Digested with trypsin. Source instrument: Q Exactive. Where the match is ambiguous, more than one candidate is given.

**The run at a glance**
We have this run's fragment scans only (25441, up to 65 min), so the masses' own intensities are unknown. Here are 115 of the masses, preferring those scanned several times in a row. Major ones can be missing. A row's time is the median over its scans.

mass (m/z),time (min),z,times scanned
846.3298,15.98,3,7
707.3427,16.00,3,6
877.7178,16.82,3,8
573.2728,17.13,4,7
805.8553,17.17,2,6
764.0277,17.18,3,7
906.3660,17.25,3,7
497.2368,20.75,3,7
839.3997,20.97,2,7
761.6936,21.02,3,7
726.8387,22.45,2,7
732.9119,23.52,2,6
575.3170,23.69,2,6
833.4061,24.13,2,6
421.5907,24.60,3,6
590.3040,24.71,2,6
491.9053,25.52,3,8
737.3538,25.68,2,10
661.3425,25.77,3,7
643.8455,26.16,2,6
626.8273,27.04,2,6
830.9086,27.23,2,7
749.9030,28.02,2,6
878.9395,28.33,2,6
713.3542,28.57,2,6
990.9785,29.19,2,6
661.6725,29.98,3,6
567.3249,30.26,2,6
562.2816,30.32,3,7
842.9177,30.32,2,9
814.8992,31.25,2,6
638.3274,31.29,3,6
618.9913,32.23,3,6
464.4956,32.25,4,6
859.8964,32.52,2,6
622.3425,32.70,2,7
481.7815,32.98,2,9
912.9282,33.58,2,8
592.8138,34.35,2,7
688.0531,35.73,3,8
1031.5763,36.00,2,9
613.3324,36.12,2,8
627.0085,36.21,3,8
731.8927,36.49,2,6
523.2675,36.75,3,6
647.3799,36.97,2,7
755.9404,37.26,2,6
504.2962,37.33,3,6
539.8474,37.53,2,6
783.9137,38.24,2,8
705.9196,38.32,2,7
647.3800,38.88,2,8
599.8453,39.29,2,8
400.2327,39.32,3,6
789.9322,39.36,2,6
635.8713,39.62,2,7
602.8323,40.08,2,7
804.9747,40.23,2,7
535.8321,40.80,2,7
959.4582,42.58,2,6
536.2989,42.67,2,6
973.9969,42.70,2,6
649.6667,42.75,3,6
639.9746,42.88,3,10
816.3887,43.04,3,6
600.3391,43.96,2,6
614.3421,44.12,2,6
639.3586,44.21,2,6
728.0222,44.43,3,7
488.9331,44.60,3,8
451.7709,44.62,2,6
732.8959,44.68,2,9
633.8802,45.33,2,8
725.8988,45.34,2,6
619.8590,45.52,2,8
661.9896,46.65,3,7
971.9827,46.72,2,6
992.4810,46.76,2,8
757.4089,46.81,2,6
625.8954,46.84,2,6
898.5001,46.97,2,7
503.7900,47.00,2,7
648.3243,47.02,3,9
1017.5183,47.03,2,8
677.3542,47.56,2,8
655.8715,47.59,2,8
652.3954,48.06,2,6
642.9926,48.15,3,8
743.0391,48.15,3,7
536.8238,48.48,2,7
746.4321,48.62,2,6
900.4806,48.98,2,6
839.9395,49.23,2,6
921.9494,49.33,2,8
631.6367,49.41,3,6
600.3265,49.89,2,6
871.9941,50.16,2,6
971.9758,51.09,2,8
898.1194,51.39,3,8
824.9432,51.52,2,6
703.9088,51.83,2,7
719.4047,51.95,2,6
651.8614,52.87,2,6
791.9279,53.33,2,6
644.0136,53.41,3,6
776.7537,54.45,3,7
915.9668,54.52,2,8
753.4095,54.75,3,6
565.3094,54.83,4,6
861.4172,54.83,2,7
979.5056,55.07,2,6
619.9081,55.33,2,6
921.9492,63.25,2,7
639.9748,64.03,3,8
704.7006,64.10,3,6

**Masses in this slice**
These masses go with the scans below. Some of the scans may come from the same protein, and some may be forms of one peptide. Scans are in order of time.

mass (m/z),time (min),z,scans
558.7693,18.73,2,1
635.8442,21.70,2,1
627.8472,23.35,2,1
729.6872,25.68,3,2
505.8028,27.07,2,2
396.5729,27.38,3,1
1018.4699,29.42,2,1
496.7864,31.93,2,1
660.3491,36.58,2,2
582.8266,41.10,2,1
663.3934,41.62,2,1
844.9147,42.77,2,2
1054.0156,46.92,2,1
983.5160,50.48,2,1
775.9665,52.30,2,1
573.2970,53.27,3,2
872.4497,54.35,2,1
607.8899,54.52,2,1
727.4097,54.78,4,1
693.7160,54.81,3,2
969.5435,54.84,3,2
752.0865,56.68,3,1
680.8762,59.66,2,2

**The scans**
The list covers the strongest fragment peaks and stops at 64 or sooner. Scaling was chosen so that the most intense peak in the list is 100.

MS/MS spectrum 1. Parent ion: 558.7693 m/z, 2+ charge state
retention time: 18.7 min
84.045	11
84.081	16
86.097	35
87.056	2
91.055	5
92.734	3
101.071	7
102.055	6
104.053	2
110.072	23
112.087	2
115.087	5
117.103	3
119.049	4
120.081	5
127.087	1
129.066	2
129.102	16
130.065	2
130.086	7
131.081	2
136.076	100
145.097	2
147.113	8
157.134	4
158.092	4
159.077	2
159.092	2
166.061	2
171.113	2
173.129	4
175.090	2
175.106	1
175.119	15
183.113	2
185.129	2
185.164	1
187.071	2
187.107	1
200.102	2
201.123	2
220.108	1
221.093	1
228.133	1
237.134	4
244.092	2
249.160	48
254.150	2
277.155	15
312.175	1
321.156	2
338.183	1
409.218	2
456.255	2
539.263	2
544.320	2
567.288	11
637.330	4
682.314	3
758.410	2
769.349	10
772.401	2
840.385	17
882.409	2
Suggested sequence: YLASDTQYR (confidence 99%)
Ions assigned: 84.045 [Imm-Q-NH3]; 86.097 [Imm-L/I]; 101.071 [Imm-Q]; 112.087 [Imm-R-NH3]; 131.081 [int. AS-CO]; 136.076 [Imm-Y]; 157.134 [int. LA-CO]; 158.092 [y1-NH3]; 159.077 [int. AS]; 175.119 [y1]; 185.129 [int. LA]; 249.160 [a2]; 277.155 [b2]; 321.156 [y2-NH3]; 338.183 [y2]; 567.288 [y4]; 682.314 [y5]; 769.349 [y6]; 840.385 [y7]

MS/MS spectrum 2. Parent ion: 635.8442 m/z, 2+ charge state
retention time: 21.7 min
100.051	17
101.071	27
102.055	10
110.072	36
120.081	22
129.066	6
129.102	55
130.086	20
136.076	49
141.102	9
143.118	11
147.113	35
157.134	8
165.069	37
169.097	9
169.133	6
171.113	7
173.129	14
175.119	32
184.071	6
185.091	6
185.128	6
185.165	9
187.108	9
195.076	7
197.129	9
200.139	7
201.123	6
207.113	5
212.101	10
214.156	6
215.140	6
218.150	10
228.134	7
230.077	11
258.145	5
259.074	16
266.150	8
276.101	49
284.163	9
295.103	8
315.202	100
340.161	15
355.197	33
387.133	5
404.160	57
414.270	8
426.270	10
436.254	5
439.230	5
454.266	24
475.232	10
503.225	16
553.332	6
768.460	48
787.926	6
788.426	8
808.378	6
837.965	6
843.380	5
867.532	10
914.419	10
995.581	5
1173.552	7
Suggested sequence: M(+15.99)QQVPSVAVPAK (confidence 99%)
Ions assigned: 101.071 [Imm-Q]; 129.102 [y1-H2O]; 130.086 [y1-NH3]; 147.113 [y1]; 200.139 [y2-H2O]; 201.123 [y2-NH3]; 212.101 [b2-CH4SO]; 218.150 [y2]; 258.145 [int. SVA]; 259.074 [b2-NH3]; 266.150 [int. VPS-H2O]; 276.101 [b2]; 284.163 [int. VPS]; 315.202 [y3]; 340.161 [b3-CH4SO]; 355.197 [int. PSVA]; 387.133 [b3-NH3]; 404.160 [b3]; 414.270 [y4]; 439.230 [b4-CH4SO]; 454.266 [int. PSVAV]; 475.232 [a4]; 503.225 [b4]; 768.460 [y8]; 867.532 [y9]; 995.581 [y10]

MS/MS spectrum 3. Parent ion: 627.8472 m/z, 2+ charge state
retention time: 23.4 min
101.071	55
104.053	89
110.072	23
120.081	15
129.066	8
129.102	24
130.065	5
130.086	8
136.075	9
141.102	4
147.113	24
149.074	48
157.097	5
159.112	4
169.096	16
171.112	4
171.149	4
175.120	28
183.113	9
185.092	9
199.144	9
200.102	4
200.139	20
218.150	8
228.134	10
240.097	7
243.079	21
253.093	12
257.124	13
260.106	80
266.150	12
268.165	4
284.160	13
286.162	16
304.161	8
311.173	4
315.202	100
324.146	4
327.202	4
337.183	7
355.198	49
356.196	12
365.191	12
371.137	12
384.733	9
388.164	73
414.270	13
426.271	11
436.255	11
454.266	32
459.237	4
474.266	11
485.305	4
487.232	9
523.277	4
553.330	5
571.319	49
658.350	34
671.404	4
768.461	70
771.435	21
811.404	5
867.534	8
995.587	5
Against scan 2, the neutral mass is about 15.99 Da lighter. The peaks in common include that scan's y1, y2, y3, y4, y8, y9 and y10. Moved by the same mass: that scan's b2 to 260.106, b3 to 388.164, b4 to 487.232.
Suggested sequence: MQQVPSVAVPAK (confidence 99%)
Ions assigned: 101.071 [Imm-Q]; 104.053 [Imm-M]; 129.102 [y1-H2O]; 130.086 [y1-NH3]; 141.102 [int. PA-CO]; 147.113 [y1]; 157.097 [int. PS-CO]; 169.096 [int. PA]; 171.112 [int. VA]; 185.092 [int. PS]; 200.139 [y2-H2O]; 218.150 [y2]; 228.134 [int. QV]; 243.079 [b2-NH3]; 257.124 [int. QQ]; 260.106 [b2]; 266.150 [int. VPS-H2O]; 268.165 [int. AVP]; 284.160 [int. VPS]; 315.202 [y3]; 327.202 [y7-H2O^2]; 355.198 [int. PSVA]; 371.137 [b3-NH3]; 384.733 [y8^2]; 388.164 [b3]; 414.270 [y4]; 454.266 [int. PSVAV]; 459.237 [a4]; 485.305 [y5]; 487.232 [b4]; 671.404 [y7]; 768.461 [y8]; 867.534 [y9]; 995.587 [y10]

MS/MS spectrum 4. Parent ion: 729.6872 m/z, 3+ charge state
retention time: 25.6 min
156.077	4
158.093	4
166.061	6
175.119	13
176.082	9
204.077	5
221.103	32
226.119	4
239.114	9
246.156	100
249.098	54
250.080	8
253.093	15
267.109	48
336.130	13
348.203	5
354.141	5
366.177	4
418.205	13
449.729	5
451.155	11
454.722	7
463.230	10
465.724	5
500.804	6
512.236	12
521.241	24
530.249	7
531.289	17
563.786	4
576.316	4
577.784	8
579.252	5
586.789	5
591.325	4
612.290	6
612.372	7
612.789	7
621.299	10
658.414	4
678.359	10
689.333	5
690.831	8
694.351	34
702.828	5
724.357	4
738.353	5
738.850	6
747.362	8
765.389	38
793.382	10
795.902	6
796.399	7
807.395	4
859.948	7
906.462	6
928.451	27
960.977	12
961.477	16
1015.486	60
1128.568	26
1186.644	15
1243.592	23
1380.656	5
Suggested sequence: EHSDKPLHDISYAYLGDAR (confidence 99%)
Ions assigned: 158.093 [y1-NH3]; 175.119 [y1]; 239.114 [a2]; 246.156 [y2]; 249.098 [b2-H2O]; 253.093 [int. HD]; 267.109 [b2]; 336.130 [b3-H2O]; 348.203 [int. PLH]; 354.141 [b3]; 366.177 [int. LHD]; 418.205 [y4]; 451.155 [b4-H2O]; 463.230 [int. PLHD]; 521.241 [b9-H2O^2]; 530.249 [b9^2]; 531.289 [y5]; 576.316 [int. PLHDI]; 577.784 [b10-H2O^2]; 579.252 [b5-H2O]; 586.789 [b10^2]; 621.299 [b11-H2O^2]; 690.831 [y12^2]; 694.351 [y6]; 702.828 [b12-H2O^2]; 738.353 [b13-H2O^2]; 738.850 [b13-H2O^2 isotope]; 747.362 [b13^2]; 765.389 [y7]; 795.902 [y14^2]; 796.399 [y14^2 isotope]; 807.395 [b7]; 859.948 [y15^2]; 928.451 [y8]; 960.977 [y17^2]; 961.477 [y17^2 isotope]; 1015.486 [y9]; 1128.568 [y10]; 1243.592 [y11]; 1380.656 [y12]

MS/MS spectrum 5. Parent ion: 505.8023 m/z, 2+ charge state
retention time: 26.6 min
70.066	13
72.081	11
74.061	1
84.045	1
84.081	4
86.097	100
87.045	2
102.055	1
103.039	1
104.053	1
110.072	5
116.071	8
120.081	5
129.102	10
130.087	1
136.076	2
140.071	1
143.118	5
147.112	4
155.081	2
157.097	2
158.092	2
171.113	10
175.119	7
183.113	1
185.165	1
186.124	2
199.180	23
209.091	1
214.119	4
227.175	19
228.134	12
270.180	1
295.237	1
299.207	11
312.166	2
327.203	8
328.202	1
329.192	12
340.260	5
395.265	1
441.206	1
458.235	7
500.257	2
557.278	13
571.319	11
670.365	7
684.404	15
Suggested sequence: IGGVLIEGPR (confidence 99%)
Ions assigned: 70.066 [Imm-P]; 72.081 [Imm-V]; 84.045 [Imm-E-H2O]; 86.097 [Imm-L/I]; 102.055 [Imm-E]; 129.102 [int. GV-CO]; 143.118 [a2]; 155.081 [int. GP]; 157.097 [int. GV]; 158.092 [y1-NH3]; 171.113 [b2]; 175.119 [y1]; 199.180 [int. LI-CO]; 214.119 [int. GGV]; 227.175 [int. LI]; 228.134 [b3]; 270.180 [int. GVL]; 299.207 [a4]; 312.166 [y3-NH3]; 327.203 [b4]; 329.192 [y3]; 441.206 [y4-NH3]; 458.235 [y4]; 571.319 [y5]; 684.404 [y6]

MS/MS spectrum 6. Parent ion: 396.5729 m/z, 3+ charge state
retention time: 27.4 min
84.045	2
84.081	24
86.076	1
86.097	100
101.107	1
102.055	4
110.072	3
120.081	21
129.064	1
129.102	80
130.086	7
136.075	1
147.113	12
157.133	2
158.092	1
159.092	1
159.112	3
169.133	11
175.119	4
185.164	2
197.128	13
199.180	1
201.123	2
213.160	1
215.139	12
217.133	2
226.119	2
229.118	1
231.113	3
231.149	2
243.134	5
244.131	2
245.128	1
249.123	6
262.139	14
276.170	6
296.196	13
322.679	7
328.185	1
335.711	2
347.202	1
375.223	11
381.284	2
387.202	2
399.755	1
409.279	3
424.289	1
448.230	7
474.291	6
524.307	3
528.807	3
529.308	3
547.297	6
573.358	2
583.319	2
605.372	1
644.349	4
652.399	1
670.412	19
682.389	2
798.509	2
Suggested sequence: IEFKPVVIDK (confidence 99%)
Ions assigned: 84.045 [Imm-E-H2O]; 84.081 [Imm-K-NH3]; 86.097 [Imm-L/I]; 101.107 [Imm-K]; 102.055 [Imm-E]; 120.081 [Imm-F]; 129.102 [y1-H2O]; 130.086 [y1-NH3]; 147.113 [y1]; 169.133 [int. PV-CO]; 185.164 [int. VI-CO]; 197.128 [int. PV]; 201.123 [int. ID-CO]; 213.160 [int. VI]; 215.139 [a2]; 229.118 [int. ID]; 243.134 [b2]; 244.131 [y2-H2O]; 262.139 [y2]; 276.170 [int. FK]; 296.196 [int. PVV]; 328.185 [int. VID]; 335.711 [y6^2]; 375.223 [y3]; 399.755 [y7^2]; 409.279 [int. PVVI]; 424.289 [int. KPVV]; 474.291 [y4]; 524.307 [int. PVVID]; 528.807 [y9-H2O^2]; 529.308 [y9-H2O^2 isotope]; 573.358 [y5]; 652.399 [y6-H2O]; 670.412 [y6]; 798.509 [y7]

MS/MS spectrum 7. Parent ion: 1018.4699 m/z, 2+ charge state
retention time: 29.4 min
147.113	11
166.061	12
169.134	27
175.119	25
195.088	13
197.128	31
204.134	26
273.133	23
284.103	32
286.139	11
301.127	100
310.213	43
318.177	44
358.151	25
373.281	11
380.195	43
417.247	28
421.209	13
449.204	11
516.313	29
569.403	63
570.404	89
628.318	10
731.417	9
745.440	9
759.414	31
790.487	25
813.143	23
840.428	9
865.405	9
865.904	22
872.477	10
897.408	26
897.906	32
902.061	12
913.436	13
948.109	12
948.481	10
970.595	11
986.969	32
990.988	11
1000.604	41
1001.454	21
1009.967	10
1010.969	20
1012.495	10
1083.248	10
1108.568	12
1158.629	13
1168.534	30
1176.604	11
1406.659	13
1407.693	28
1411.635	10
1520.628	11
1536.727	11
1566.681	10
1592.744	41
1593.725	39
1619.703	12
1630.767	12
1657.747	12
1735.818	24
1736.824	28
Suggested sequence: YHGYDNEQEGVLDVVNGK (confidence 90%)
Ions assigned: 147.113 [y1]; 204.134 [y2]; 273.133 [a2]; 286.139 [int. EGV]; 301.127 [b2]; 318.177 [y3]; 358.151 [b3]; 417.247 [y4]; 516.313 [y5]; 1009.967 [prec-NH3^2]; 1520.628 [b13]; 1619.703 [b14]; 1735.818 [y16]; 1736.824 [y16 isotope]

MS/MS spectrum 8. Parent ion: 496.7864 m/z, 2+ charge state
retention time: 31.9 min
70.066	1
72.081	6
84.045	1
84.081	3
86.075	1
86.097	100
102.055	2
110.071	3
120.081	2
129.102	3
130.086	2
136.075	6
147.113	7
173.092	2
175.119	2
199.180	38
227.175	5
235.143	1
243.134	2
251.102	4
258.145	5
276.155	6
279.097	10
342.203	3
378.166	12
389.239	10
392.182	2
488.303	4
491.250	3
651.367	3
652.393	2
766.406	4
Suggested sequence: LLDYVLEK (confidence 99%)
Ions assigned: 72.081 [Imm-V]; 84.045 [Imm-E-H2O]; 84.081 [Imm-K-NH3]; 86.097 [Imm-L/I]; 102.055 [Imm-E]; 129.102 [y1-H2O]; 130.086 [y1-NH3]; 136.075 [Imm-Y]; 147.113 [y1]; 199.180 [a2]; 227.175 [b2]; 243.134 [int. LE]; 251.102 [int. DY-CO]; 258.145 [y2-H2O]; 276.155 [y2]; 279.097 [int. DY]; 342.203 [b3]; 378.166 [int. DYV]; 389.239 [y3]; 392.182 [int. LDY]; 488.303 [y4]; 491.250 [int. LDYV]; 651.367 [y5]; 766.406 [y6]

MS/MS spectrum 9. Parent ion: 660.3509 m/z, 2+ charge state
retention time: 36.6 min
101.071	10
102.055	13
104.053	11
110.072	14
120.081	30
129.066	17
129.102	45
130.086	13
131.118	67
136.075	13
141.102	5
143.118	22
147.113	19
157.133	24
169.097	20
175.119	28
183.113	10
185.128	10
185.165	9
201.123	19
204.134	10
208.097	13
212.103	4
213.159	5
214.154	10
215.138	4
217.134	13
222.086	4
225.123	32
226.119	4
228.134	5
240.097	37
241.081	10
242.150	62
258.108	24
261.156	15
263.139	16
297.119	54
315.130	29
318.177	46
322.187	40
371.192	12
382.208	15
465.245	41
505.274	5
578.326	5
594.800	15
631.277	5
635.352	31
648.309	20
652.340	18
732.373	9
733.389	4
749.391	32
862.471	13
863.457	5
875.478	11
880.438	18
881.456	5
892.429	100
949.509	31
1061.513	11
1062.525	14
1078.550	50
Suggested sequence: LQESLNGLFGGGK (confidence 99%)
Ions assigned: 101.071 [Imm-Q]; 102.055 [Imm-E]; 120.081 [Imm-F]; 129.102 [y1-H2O]; 130.086 [y1-NH3]; 147.113 [y1]; 204.134 [y2]; 214.154 [a2]; 225.123 [b2-NH3]; 242.150 [b2]; 261.156 [y3]; 318.177 [y4]; 371.192 [b3]; 465.245 [y5]; 578.326 [y6]; 594.800 [y12-H2O^2]; 635.352 [y7]; 732.373 [y8-NH3]; 749.391 [y8]; 862.471 [y9]; 949.509 [y10]; 1078.550 [y11]

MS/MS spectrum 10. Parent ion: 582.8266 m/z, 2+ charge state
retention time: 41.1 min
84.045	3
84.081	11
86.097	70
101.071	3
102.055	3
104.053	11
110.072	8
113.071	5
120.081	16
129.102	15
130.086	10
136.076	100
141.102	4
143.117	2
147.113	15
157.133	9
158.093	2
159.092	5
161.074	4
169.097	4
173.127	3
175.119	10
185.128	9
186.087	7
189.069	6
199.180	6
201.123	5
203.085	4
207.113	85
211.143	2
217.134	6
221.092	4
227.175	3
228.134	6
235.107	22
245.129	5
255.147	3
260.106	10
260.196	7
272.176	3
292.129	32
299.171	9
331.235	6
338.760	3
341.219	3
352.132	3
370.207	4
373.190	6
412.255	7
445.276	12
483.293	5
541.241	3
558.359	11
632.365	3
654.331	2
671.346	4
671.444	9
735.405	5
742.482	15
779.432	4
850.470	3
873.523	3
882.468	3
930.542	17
Suggested sequence: AYGMALINAIK (confidence 99%)
Ions assigned: 84.081 [Imm-K-NH3]; 86.097 [Imm-L/I]; 104.053 [Imm-M]; 129.102 [y1-H2O]; 130.086 [y1-NH3]; 136.076 [Imm-Y]; 147.113 [y1]; 157.133 [int. AL-CO]; 158.093 [int. NA-CO]; 161.074 [int. GM-CO]; 185.128 [int. AL]; 186.087 [int. NA]; 189.069 [int. GM]; 199.180 [int. LI-CO]; 203.085 [int. MA]; 207.113 [a2]; 221.092 [int. YG]; 227.175 [int. LI]; 228.134 [int. IN]; 235.107 [b2]; 260.106 [int. GMA]; 260.196 [y2]; 292.129 [b3]; 299.171 [int. INA]; 331.235 [y3]; 341.219 [int. LIN]; 352.132 [int. YGM]; 373.190 [int. GMAL]; 412.255 [int. ALIN]; 445.276 [y4]; 558.359 [y5]; 671.444 [y6]; 742.482 [y7]; 873.523 [y8]; 930.542 [y9]

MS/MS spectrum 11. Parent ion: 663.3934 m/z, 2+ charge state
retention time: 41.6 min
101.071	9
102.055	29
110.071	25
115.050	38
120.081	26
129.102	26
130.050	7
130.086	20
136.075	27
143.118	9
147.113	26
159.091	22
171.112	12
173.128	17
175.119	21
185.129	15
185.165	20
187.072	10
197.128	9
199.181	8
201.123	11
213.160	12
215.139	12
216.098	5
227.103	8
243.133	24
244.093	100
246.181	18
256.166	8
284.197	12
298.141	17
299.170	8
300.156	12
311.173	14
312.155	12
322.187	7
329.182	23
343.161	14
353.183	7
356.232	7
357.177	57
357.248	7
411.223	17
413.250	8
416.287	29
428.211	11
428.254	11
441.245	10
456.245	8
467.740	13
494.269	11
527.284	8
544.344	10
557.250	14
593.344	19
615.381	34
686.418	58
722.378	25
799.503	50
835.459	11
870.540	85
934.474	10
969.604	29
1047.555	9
Suggested sequence: GGELVALAAQGLVK (confidence 99%)
Ions assigned: 101.071 [Imm-Q]; 102.055 [Imm-E]; 115.050 [b2]; 129.102 [y1-H2O]; 130.086 [y1-NH3]; 143.118 [int. VA-CO]; 147.113 [y1]; 171.112 [int. VA]; 185.129 [int. AL]; 185.165 [int. LV-CO]; 187.072 [int. GE]; 213.160 [int. LV]; 215.139 [int. EL-CO]; 216.098 [a3]; 243.133 [int. EL]; 244.093 [b3]; 246.181 [y2]; 256.166 [int. ALA]; 284.197 [int. LVA]; 299.170 [int. QGL]; 300.156 [int. GEL]; 329.182 [a4]; 357.177 [b4]; 416.287 [y4]; 456.245 [b5]; 527.284 [b6]; 544.344 [y5]; 615.381 [y6]; 686.418 [y7]; 799.503 [y8]; 870.540 [y9]; 969.604 [y10]

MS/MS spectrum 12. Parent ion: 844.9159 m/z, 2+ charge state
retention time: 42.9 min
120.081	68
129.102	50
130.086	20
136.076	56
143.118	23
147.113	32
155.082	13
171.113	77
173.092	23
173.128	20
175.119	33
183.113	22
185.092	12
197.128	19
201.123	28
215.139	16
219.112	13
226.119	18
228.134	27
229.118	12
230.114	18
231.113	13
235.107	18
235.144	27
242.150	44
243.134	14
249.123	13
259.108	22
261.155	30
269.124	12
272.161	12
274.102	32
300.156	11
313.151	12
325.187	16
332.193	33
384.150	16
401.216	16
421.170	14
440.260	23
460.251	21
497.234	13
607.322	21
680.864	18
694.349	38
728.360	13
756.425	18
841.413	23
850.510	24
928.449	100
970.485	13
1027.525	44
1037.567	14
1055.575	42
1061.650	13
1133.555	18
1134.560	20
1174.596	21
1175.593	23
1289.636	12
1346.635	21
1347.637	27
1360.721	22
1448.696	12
Suggested sequence: IGATGDFVSFSFQANK (confidence 99%)
Ions assigned: 120.081 [Imm-F]; 129.102 [y1-H2O]; 130.086 [y1-NH3]; 143.118 [a2]; 147.113 [y1]; 155.082 [int. AT-H2O]; 171.113 [b2]; 173.092 [int. AT]; 230.114 [int. GAT]; 235.107 [int. SF]; 242.150 [b3]; 261.155 [y2]; 274.102 [int. TGD]; 325.187 [b4-H2O]; 332.193 [y3]; 421.170 [int. TGDF]; 460.251 [y4]; 497.234 [b6-H2O]; 607.322 [y5]; 694.349 [y6]; 841.413 [y7]; 928.449 [y8]; 1027.525 [y9]; 1174.596 [y10]; 1175.593 [y10 isotope]; 1346.635 [y12]; 1347.637 [y12 isotope]

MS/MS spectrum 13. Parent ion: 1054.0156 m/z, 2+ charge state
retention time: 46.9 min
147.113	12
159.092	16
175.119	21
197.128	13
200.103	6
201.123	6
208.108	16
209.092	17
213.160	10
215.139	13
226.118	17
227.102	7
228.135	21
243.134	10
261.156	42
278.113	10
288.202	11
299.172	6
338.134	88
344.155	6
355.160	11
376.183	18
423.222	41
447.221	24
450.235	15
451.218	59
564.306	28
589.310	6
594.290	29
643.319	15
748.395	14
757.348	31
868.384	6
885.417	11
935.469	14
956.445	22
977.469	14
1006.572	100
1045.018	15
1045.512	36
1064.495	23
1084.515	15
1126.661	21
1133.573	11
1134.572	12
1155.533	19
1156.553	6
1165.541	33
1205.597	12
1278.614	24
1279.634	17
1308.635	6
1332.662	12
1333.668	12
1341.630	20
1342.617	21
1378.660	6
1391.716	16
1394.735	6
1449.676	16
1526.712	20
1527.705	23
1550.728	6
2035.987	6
Suggested sequence: QPELLGQWAQAQYFADNK (confidence 99%)
Ions assigned: 147.113 [y1]; 159.092 [Imm-W]; 200.103 [int. AQ]; 208.108 [b2-H2O]; 209.092 [b2-NH3]; 215.139 [int. EL-CO]; 226.118 [b2]; 227.102 [int. PE]; 243.134 [int. EL]; 261.156 [y2]; 299.172 [int. LGQ]; 338.134 [b3-NH3]; 355.160 [b3]; 376.183 [y3]; 447.221 [y4]; 450.235 [b4-H2O]; 451.218 [b4-NH3]; 564.306 [b5-NH3]; 594.290 [y5]; 748.395 [b7-H2O]; 757.348 [y6]; 868.384 [y7-NH3]; 885.417 [y7]; 935.469 [b8-NH3]; 956.445 [y8]; 1045.018 [prec-H2O^2]; 1045.512 [prec-NH3^2]; 1084.515 [y9]; 1133.573 [b10-H2O]; 1134.572 [b10-NH3]; 1155.533 [y10]; 1205.597 [b11-NH3]; 1332.662 [b12-H2O]; 1333.668 [b12-NH3]; 1341.630 [y11]; 1526.712 [y13]; 1527.705 [y13 isotope]

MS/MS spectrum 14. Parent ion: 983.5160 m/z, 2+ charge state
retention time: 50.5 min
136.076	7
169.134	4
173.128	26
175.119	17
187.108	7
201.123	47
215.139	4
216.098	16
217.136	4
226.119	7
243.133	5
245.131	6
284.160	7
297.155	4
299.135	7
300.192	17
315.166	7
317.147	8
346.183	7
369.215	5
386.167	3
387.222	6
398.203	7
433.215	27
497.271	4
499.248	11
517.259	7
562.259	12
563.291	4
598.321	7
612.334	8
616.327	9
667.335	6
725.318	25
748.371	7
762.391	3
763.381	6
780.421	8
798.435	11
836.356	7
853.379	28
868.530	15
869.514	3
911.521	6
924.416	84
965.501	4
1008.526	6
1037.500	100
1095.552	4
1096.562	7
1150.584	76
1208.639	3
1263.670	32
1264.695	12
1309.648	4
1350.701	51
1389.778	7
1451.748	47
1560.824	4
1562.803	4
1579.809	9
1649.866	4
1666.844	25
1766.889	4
Suggested sequence: SLVSQTSLIIAQYESGNR (confidence 99%)
Ions assigned: 136.076 [Imm-Y]; 173.128 [a2]; 175.119 [y1]; 187.108 [int. VS]; 201.123 [b2]; 216.098 [int. SQ]; 297.155 [int. VSQ-H2O]; 299.135 [int. SQT-H2O]; 300.192 [b3]; 315.166 [int. VSQ]; 317.147 [int. SQT]; 346.183 [y3]; 369.215 [b4-H2O]; 387.222 [b4]; 433.215 [y4]; 497.271 [b5-H2O]; 562.259 [y5]; 598.321 [b6-H2O]; 616.327 [b6]; 667.335 [y12-NH3^2]; 725.318 [y6]; 798.435 [b8-H2O]; 836.356 [y7-NH3]; 853.379 [y7]; 911.521 [b9-H2O]; 924.416 [y8]; 1037.500 [y9]; 1150.584 [y10]; 1263.670 [y11]; 1350.701 [y12]; 1451.748 [y13]; 1579.809 [y14]; 1666.844 [y15]

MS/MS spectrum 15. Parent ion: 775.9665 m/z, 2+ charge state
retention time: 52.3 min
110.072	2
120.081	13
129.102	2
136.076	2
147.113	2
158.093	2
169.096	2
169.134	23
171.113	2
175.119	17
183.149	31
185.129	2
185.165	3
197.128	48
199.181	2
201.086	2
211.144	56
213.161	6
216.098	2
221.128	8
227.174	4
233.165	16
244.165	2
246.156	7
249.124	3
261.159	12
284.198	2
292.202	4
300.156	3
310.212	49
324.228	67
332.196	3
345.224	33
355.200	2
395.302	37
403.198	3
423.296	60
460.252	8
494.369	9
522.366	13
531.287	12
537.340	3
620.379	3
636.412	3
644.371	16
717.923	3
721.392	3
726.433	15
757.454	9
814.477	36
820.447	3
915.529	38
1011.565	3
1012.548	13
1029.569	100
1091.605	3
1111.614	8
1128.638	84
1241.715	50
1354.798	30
Suggested sequence: VPLLVNTGLLADVAR (confidence 99%)
Ions assigned: 158.093 [y1-NH3]; 169.134 [a2]; 171.113 [int. GL]; 175.119 [y1]; 183.149 [int. PL-CO]; 185.129 [int. LA]; 185.165 [int. LV-CO]; 197.128 [b2]; 199.181 [int. LL-CO]; 211.144 [int. PL]; 213.161 [int. LV]; 216.098 [int. NT]; 227.174 [int. LL]; 246.156 [y2]; 284.198 [int. GLL]; 292.202 [b3-H2O]; 300.156 [int. LAD]; 310.212 [b3]; 324.228 [int. PLL]; 345.224 [y3]; 395.302 [a4]; 423.296 [b4]; 460.252 [y4]; 494.369 [a5]; 522.366 [b5]; 531.287 [y5]; 537.340 [int. PLLVN]; 636.412 [b6]; 644.371 [y6]; 717.923 [y14-NH3^2]; 726.433 [y14^2]; 757.454 [y7]; 814.477 [y8]; 915.529 [y9]; 1011.565 [y10-H2O]; 1012.548 [y10-NH3]; 1029.569 [y10]; 1111.614 [y11-NH3]; 1128.638 [y11]; 1241.715 [y12]; 1354.798 [y13]

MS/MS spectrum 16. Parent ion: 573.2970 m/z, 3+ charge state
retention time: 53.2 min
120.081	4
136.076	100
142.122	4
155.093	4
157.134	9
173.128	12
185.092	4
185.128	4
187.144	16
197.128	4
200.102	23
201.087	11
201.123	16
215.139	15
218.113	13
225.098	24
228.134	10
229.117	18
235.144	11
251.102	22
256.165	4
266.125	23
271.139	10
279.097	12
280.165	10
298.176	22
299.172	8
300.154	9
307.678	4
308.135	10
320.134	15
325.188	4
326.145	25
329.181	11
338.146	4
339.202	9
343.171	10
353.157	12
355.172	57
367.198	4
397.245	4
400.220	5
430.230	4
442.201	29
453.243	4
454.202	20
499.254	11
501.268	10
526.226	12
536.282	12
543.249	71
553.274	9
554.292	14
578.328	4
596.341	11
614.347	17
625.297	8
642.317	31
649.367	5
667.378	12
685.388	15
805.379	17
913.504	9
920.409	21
Suggested sequence: ITTVQAAIDYVTSHQA (confidence 99%)
Ions assigned: 136.076 [Imm-Y]; 157.134 [int. AI-CO]; 173.128 [int. TV-CO]; 185.128 [int. AI]; 187.144 [a2]; 197.128 [b2-H2O]; 200.102 [y2-H2O]; 201.087 [y2-NH3]; 201.123 [int. TV]; 215.139 [b2]; 218.113 [y2]; 225.098 [int. SH]; 228.134 [int. VQ]; 229.117 [int. ID]; 251.102 [int. DY-CO]; 256.165 [int. AAI]; 266.125 [int. HQ]; 271.139 [int. QAA]; 279.097 [int. DY]; 298.176 [b3-H2O]; 299.172 [int. VQA]; 300.154 [int. AID]; 308.135 [int. TSH-H2O]; 326.145 [int. TSH]; 329.181 [int. TVQ]; 338.146 [y3-NH3]; 353.157 [int. SHQ]; 355.172 [y3]; 397.245 [b4-H2O]; 400.220 [int. TVQA]; 430.230 [int. TTVQ]; 442.201 [y4]; 454.202 [int. TSHQ]; 526.226 [y5-NH3]; 543.249 [y5]; 596.341 [b6-H2O]; 614.347 [b6]; 625.297 [y6-NH3]; 642.317 [y6]; 667.378 [b7-H2O]; 685.388 [b7]; 805.379 [y7]; 913.504 [b9]; 920.409 [y8]

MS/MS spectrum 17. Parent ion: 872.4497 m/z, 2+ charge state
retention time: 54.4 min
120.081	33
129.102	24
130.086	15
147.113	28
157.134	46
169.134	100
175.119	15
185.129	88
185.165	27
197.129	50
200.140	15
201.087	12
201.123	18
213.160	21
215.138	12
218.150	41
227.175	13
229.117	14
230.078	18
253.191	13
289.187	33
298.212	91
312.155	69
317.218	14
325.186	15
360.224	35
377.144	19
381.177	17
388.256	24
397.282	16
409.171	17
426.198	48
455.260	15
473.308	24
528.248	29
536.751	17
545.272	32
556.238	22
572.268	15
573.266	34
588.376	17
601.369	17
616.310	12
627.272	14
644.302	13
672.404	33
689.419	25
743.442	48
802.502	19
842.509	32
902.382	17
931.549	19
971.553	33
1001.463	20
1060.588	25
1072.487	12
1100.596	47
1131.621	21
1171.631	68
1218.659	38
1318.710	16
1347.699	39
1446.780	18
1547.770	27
Suggested sequence: PVDNFAEEVAAQLAAAK (confidence 99%)
Ions assigned: 120.081 [Imm-F]; 129.102 [y1-H2O]; 130.086 [y1-NH3]; 147.113 [y1]; 157.134 [int. LA-CO]; 169.134 [a2]; 185.129 [int. LA]; 197.129 [b2]; 200.140 [y2-H2O]; 201.087 [int. AE]; 201.123 [y2-NH3]; 218.150 [y2]; 229.117 [int. EV]; 230.078 [int. DN]; 289.187 [y3]; 312.155 [b3]; 360.224 [y4]; 377.144 [int. DNF]; 409.171 [b4-NH3]; 426.198 [b4]; 473.308 [y5]; 545.272 [a5]; 556.238 [b5-NH3]; 573.266 [b5]; 601.369 [y6]; 616.310 [a6]; 627.272 [b6-NH3]; 644.302 [b6]; 672.404 [y7]; 743.442 [y8]; 842.509 [y9]; 902.382 [b8]; 971.553 [y10]; 1001.463 [b9]; 1072.487 [b10]; 1100.596 [y11]; 1171.631 [y12]; 1318.710 [y13]; 1547.770 [y15]

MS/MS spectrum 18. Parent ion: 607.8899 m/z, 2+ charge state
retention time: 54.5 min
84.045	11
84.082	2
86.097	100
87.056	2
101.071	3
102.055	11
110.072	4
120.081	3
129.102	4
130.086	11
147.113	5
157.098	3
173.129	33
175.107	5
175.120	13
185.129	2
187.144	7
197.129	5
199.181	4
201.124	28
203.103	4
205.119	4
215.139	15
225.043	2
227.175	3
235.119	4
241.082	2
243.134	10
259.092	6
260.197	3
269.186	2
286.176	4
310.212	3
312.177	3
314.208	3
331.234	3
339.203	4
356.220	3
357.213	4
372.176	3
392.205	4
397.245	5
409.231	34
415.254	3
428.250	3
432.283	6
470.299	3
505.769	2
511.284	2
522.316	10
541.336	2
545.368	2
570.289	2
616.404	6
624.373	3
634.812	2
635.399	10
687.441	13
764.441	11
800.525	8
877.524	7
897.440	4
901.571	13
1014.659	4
Suggested sequence: SLITLAALTALK (confidence 99%)
Ions assigned: 84.082 [Imm-K-NH3]; 86.097 [Imm-L/I]; 129.102 [y1-H2O]; 130.086 [y1-NH3]; 147.113 [y1]; 173.129 [a2]; 185.129 [int. LA]; 187.144 [int. IT-CO]; 197.129 [int. IT-H2O]; 199.181 [int. LI-CO]; 201.124 [b2]; 215.139 [int. IT]; 227.175 [int. LI]; 260.197 [y2]; 286.176 [int. TLA]; 314.208 [b3]; 331.234 [y3]; 357.213 [int. TLAA]; 397.245 [b4-H2O]; 415.254 [b4]; 432.283 [y4]; 545.368 [y5]; 616.404 [y6]; 687.441 [y7]; 800.525 [y8]; 901.571 [y9]; 1014.659 [y10]

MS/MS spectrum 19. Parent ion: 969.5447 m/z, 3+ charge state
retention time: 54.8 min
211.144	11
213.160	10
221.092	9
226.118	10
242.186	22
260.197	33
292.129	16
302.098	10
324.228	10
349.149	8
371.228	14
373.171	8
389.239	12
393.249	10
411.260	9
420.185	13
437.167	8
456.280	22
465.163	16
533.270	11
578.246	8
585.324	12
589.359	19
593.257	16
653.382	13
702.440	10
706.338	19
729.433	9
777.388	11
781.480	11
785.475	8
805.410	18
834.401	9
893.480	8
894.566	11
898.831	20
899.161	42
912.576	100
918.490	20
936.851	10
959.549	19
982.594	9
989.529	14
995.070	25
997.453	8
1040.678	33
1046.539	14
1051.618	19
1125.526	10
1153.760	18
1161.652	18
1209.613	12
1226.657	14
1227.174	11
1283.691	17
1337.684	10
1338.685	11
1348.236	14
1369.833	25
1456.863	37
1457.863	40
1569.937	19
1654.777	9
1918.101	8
Suggested sequence: VLKDEGYIAGYQISSEIKPLLSIELK (confidence 99%)
Ions assigned: 211.144 [int. PL]; 213.160 [b2]; 221.092 [int. GY]; 242.186 [y2-H2O]; 260.197 [y2]; 292.129 [int. YQ]; 302.098 [int. DEG]; 324.228 [b3-NH3]; 349.149 [int. GYQ]; 371.228 [y3-H2O]; 373.171 [int. KDE]; 389.239 [y3]; 411.260 [int. PLLS]; 420.185 [int. AGYQ]; 456.280 [b4]; 465.163 [int. DEGY]; 585.324 [b5]; 589.359 [y5]; 702.440 [y6]; 785.475 [y14^2]; 805.410 [b7]; 894.566 [y8-H2O]; 898.831 [y24^3]; 899.161 [y24^3 isotope]; 912.576 [y8]; 918.490 [b8]; 959.549 [y17^2]; 989.529 [b9]; 995.070 [y18^2]; 1040.678 [y9]; 1046.539 [b10]; 1051.618 [y19^2]; 1153.760 [y10]; 1161.652 [y21^2]; 1209.613 [b11]; 1283.691 [y23^2]; 1337.684 [b12]; 1338.685 [b12 isotope]; 1369.833 [y12]; 1456.863 [y13]; 1457.863 [y13 isotope]; 1569.937 [y14]; 1918.101 [y17]

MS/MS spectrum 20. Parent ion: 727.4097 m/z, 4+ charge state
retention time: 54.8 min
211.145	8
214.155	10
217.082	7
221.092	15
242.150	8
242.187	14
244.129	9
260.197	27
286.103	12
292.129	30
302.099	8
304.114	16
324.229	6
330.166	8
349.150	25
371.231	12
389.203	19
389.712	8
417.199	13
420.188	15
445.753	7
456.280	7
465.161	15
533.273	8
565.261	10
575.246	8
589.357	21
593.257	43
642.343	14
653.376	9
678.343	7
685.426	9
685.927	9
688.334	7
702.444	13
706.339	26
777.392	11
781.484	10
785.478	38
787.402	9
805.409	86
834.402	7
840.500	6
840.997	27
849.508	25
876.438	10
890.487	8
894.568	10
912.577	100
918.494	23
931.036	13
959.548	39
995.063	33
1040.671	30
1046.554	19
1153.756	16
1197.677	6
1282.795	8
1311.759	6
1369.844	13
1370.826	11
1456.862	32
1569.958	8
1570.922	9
Same neutral mass as scan 19, at another charge and at about the same time. The peaks in common include scan 19's y9, y10, y12, y13, y14, y14^2, y17^2 and y18^2.
Suggested sequence: VLKDEGYIAGYQISSEIKPLLSIELK (confidence 99%)
Ions assigned: 211.145 [int. PL]; 214.155 [int. QI-CO]; 217.082 [int. SE]; 221.092 [int. GY]; 242.150 [int. QI]; 242.187 [y2-H2O]; 244.129 [int. KD]; 260.197 [y2]; 286.103 [int. SSE-H2O]; 292.129 [int. YQ]; 302.099 [int. DEG]; 304.114 [int. SSE]; 324.229 [b3-NH3]; 330.166 [int. SEI]; 349.150 [int. GYQ]; 371.231 [y3-H2O]; 417.199 [int. ISSE]; 420.188 [int. AGYQ]; 456.280 [b4]; 465.161 [int. DEGY]; 589.357 [y5]; 642.343 [b6]; 685.426 [y12^2]; 685.927 [y12^2 isotope]; 702.444 [y6]; 785.478 [y14^2]; 787.402 [b7-H2O]; 805.409 [b7]; 840.500 [y15-H2O^2]; 840.997 [y15-NH3^2]; 849.508 [y15^2]; 894.568 [y8-H2O]; 912.577 [y8]; 918.494 [b8]; 931.036 [y16^2]; 959.548 [y17^2]; 995.063 [y18^2]; 1040.671 [y9]; 1046.554 [b10]; 1153.756 [y10]; 1282.795 [y11]; 1369.844 [y12]; 1456.862 [y13]; 1569.958 [y14]

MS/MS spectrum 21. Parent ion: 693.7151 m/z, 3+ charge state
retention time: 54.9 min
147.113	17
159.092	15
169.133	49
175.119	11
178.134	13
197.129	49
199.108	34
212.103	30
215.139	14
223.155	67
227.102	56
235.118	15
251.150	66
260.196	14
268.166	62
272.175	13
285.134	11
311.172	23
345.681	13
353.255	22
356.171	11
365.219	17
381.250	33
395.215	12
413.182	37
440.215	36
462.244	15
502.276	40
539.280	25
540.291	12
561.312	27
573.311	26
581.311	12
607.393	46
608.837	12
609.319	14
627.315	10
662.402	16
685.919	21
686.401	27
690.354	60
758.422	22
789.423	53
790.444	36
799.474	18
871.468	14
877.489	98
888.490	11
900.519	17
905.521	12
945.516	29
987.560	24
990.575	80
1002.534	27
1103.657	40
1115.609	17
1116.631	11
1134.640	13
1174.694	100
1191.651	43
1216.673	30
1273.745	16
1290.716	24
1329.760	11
Suggested sequence: HLPNVEVVGFSTLLAHFAK (confidence 99%)
Ions assigned: 147.113 [y1]; 223.155 [a2]; 251.150 [b2]; 311.172 [int. PNV]; 345.681 [b6^2]; 356.171 [int. AHF]; 365.219 [y3]; 395.215 [b7^2]; 440.215 [int. PNVE]; 462.244 [b4]; 502.276 [y4]; 539.280 [int. PNVEV]; 561.312 [b5]; 573.311 [y5]; 581.311 [b11-H2O^2]; 686.401 [y6]; 690.354 [b6]; 789.423 [b7]; 799.474 [y7]; 871.468 [b8-NH3]; 888.490 [b8]; 900.519 [y8]; 945.516 [b9]; 987.560 [y9]; 1116.631 [y10-H2O]; 1134.640 [y10]; 1191.651 [y11]; 1290.716 [y12]

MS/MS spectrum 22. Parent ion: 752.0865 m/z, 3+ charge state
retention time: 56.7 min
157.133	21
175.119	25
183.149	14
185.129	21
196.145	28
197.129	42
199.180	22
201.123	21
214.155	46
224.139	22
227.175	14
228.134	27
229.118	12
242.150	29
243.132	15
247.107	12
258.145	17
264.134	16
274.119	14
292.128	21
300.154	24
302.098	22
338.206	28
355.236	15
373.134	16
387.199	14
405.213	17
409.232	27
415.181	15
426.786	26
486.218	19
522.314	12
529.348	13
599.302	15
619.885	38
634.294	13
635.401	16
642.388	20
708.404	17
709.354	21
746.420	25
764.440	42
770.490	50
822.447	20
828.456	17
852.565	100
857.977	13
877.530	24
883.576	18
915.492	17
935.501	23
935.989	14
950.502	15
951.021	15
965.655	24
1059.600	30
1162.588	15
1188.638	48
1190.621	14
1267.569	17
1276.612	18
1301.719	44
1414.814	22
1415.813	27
Suggested sequence: QLLGEADILIENFRPGVLEK (confidence 90%)
Ions assigned: 214.155 [a2]; 224.139 [b2-H2O]; 242.150 [b2]; 258.145 [y2-H2O]; 300.154 [int. LGE]; 338.206 [b3-NH3]; 355.236 [b3]; 373.134 [int. GEAD]; 642.388 [y6]; 709.354 [b7-H2O]; 746.420 [prec-NH3^3]; 764.440 [y13^2]; 822.447 [b8-H2O]; 950.502 [y17^2]; 1059.600 [y9]; 1188.638 [y10]; 1301.719 [y11]; 1414.814 [y12]; 1415.813 [y12 isotope]

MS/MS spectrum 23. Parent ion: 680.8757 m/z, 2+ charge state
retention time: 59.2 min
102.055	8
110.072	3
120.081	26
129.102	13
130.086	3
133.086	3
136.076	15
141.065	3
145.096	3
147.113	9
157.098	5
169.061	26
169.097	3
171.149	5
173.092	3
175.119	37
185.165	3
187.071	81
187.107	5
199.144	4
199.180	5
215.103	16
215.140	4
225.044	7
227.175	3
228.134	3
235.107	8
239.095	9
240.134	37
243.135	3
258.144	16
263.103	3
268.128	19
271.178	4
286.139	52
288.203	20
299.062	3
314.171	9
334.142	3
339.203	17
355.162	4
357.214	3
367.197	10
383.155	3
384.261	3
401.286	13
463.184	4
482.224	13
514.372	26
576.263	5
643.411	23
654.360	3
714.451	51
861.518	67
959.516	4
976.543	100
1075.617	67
Suggested sequence: EGVVDFAELLLR (confidence 99%)
Ions assigned: 102.055 [a1]; 120.081 [Imm-F]; 129.102 [int. GV-CO]; 157.098 [int. GV]; 169.061 [b2-H2O]; 171.149 [int. VV-CO]; 175.119 [y1]; 187.071 [b2]; 187.107 [int. VD-CO]; 199.144 [int. VV]; 199.180 [int. LL-CO]; 215.103 [int. VD]; 215.140 [int. EL-CO]; 227.175 [int. LL]; 235.107 [int. DF-CO]; 243.135 [int. EL]; 258.144 [a3]; 263.103 [int. DF]; 268.128 [b3-H2O]; 271.178 [y2-NH3]; 286.139 [b3]; 288.203 [y2]; 314.171 [int. VVD]; 334.142 [int. DFA]; 367.197 [b4-H2O]; 384.261 [y3-NH3]; 401.286 [y3]; 463.184 [int. DFAE]; 482.224 [b5-H2O]; 514.372 [y4]; 643.411 [y5]; 714.451 [y6]; 861.518 [y7]; 959.516 [y8-NH3]; 976.543 [y8]; 1075.617 [y9]

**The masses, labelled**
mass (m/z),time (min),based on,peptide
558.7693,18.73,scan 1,YLASDTQYR
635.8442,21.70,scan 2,M(+15.99)QQVPSVAVPAK
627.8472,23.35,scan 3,MQQVPSVAVPAK
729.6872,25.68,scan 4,EHSDKPLHDISYAYLGDAR
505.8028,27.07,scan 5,IGGVLIEGPR
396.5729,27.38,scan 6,IEFKPVVIDK
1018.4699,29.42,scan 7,YHGYDNEQEGVLDVVNGK
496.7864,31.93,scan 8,LLDYVLEK
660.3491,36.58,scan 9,LQESLNGLFGGGK
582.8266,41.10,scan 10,AYGMALINAIK
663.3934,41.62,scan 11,GGELVALAAQGLVK
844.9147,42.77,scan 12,IGATGDFVSFSFQANK
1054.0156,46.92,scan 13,QPELLGQWAQAQYFADNK
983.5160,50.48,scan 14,SLVSQTSLIIAQYESGNR
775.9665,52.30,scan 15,VPLLVNTGLLADVAR
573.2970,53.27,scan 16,ITTVQAAIDYVTSHQA
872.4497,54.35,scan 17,PVDNFAEEVAAQLAAAK
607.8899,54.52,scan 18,SLITLAALTALK
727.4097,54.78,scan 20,VLKDEGYIAGYQISSEIKPLLSIELK
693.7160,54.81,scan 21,HLPNVEVVGFSTLLAHFAK
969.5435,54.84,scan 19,VLKDEGYIAGYQISSEIKPLLSIELK
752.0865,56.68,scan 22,QLLGEADILIENFRPGVLEK
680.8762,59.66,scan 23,EGVVDFAELLLR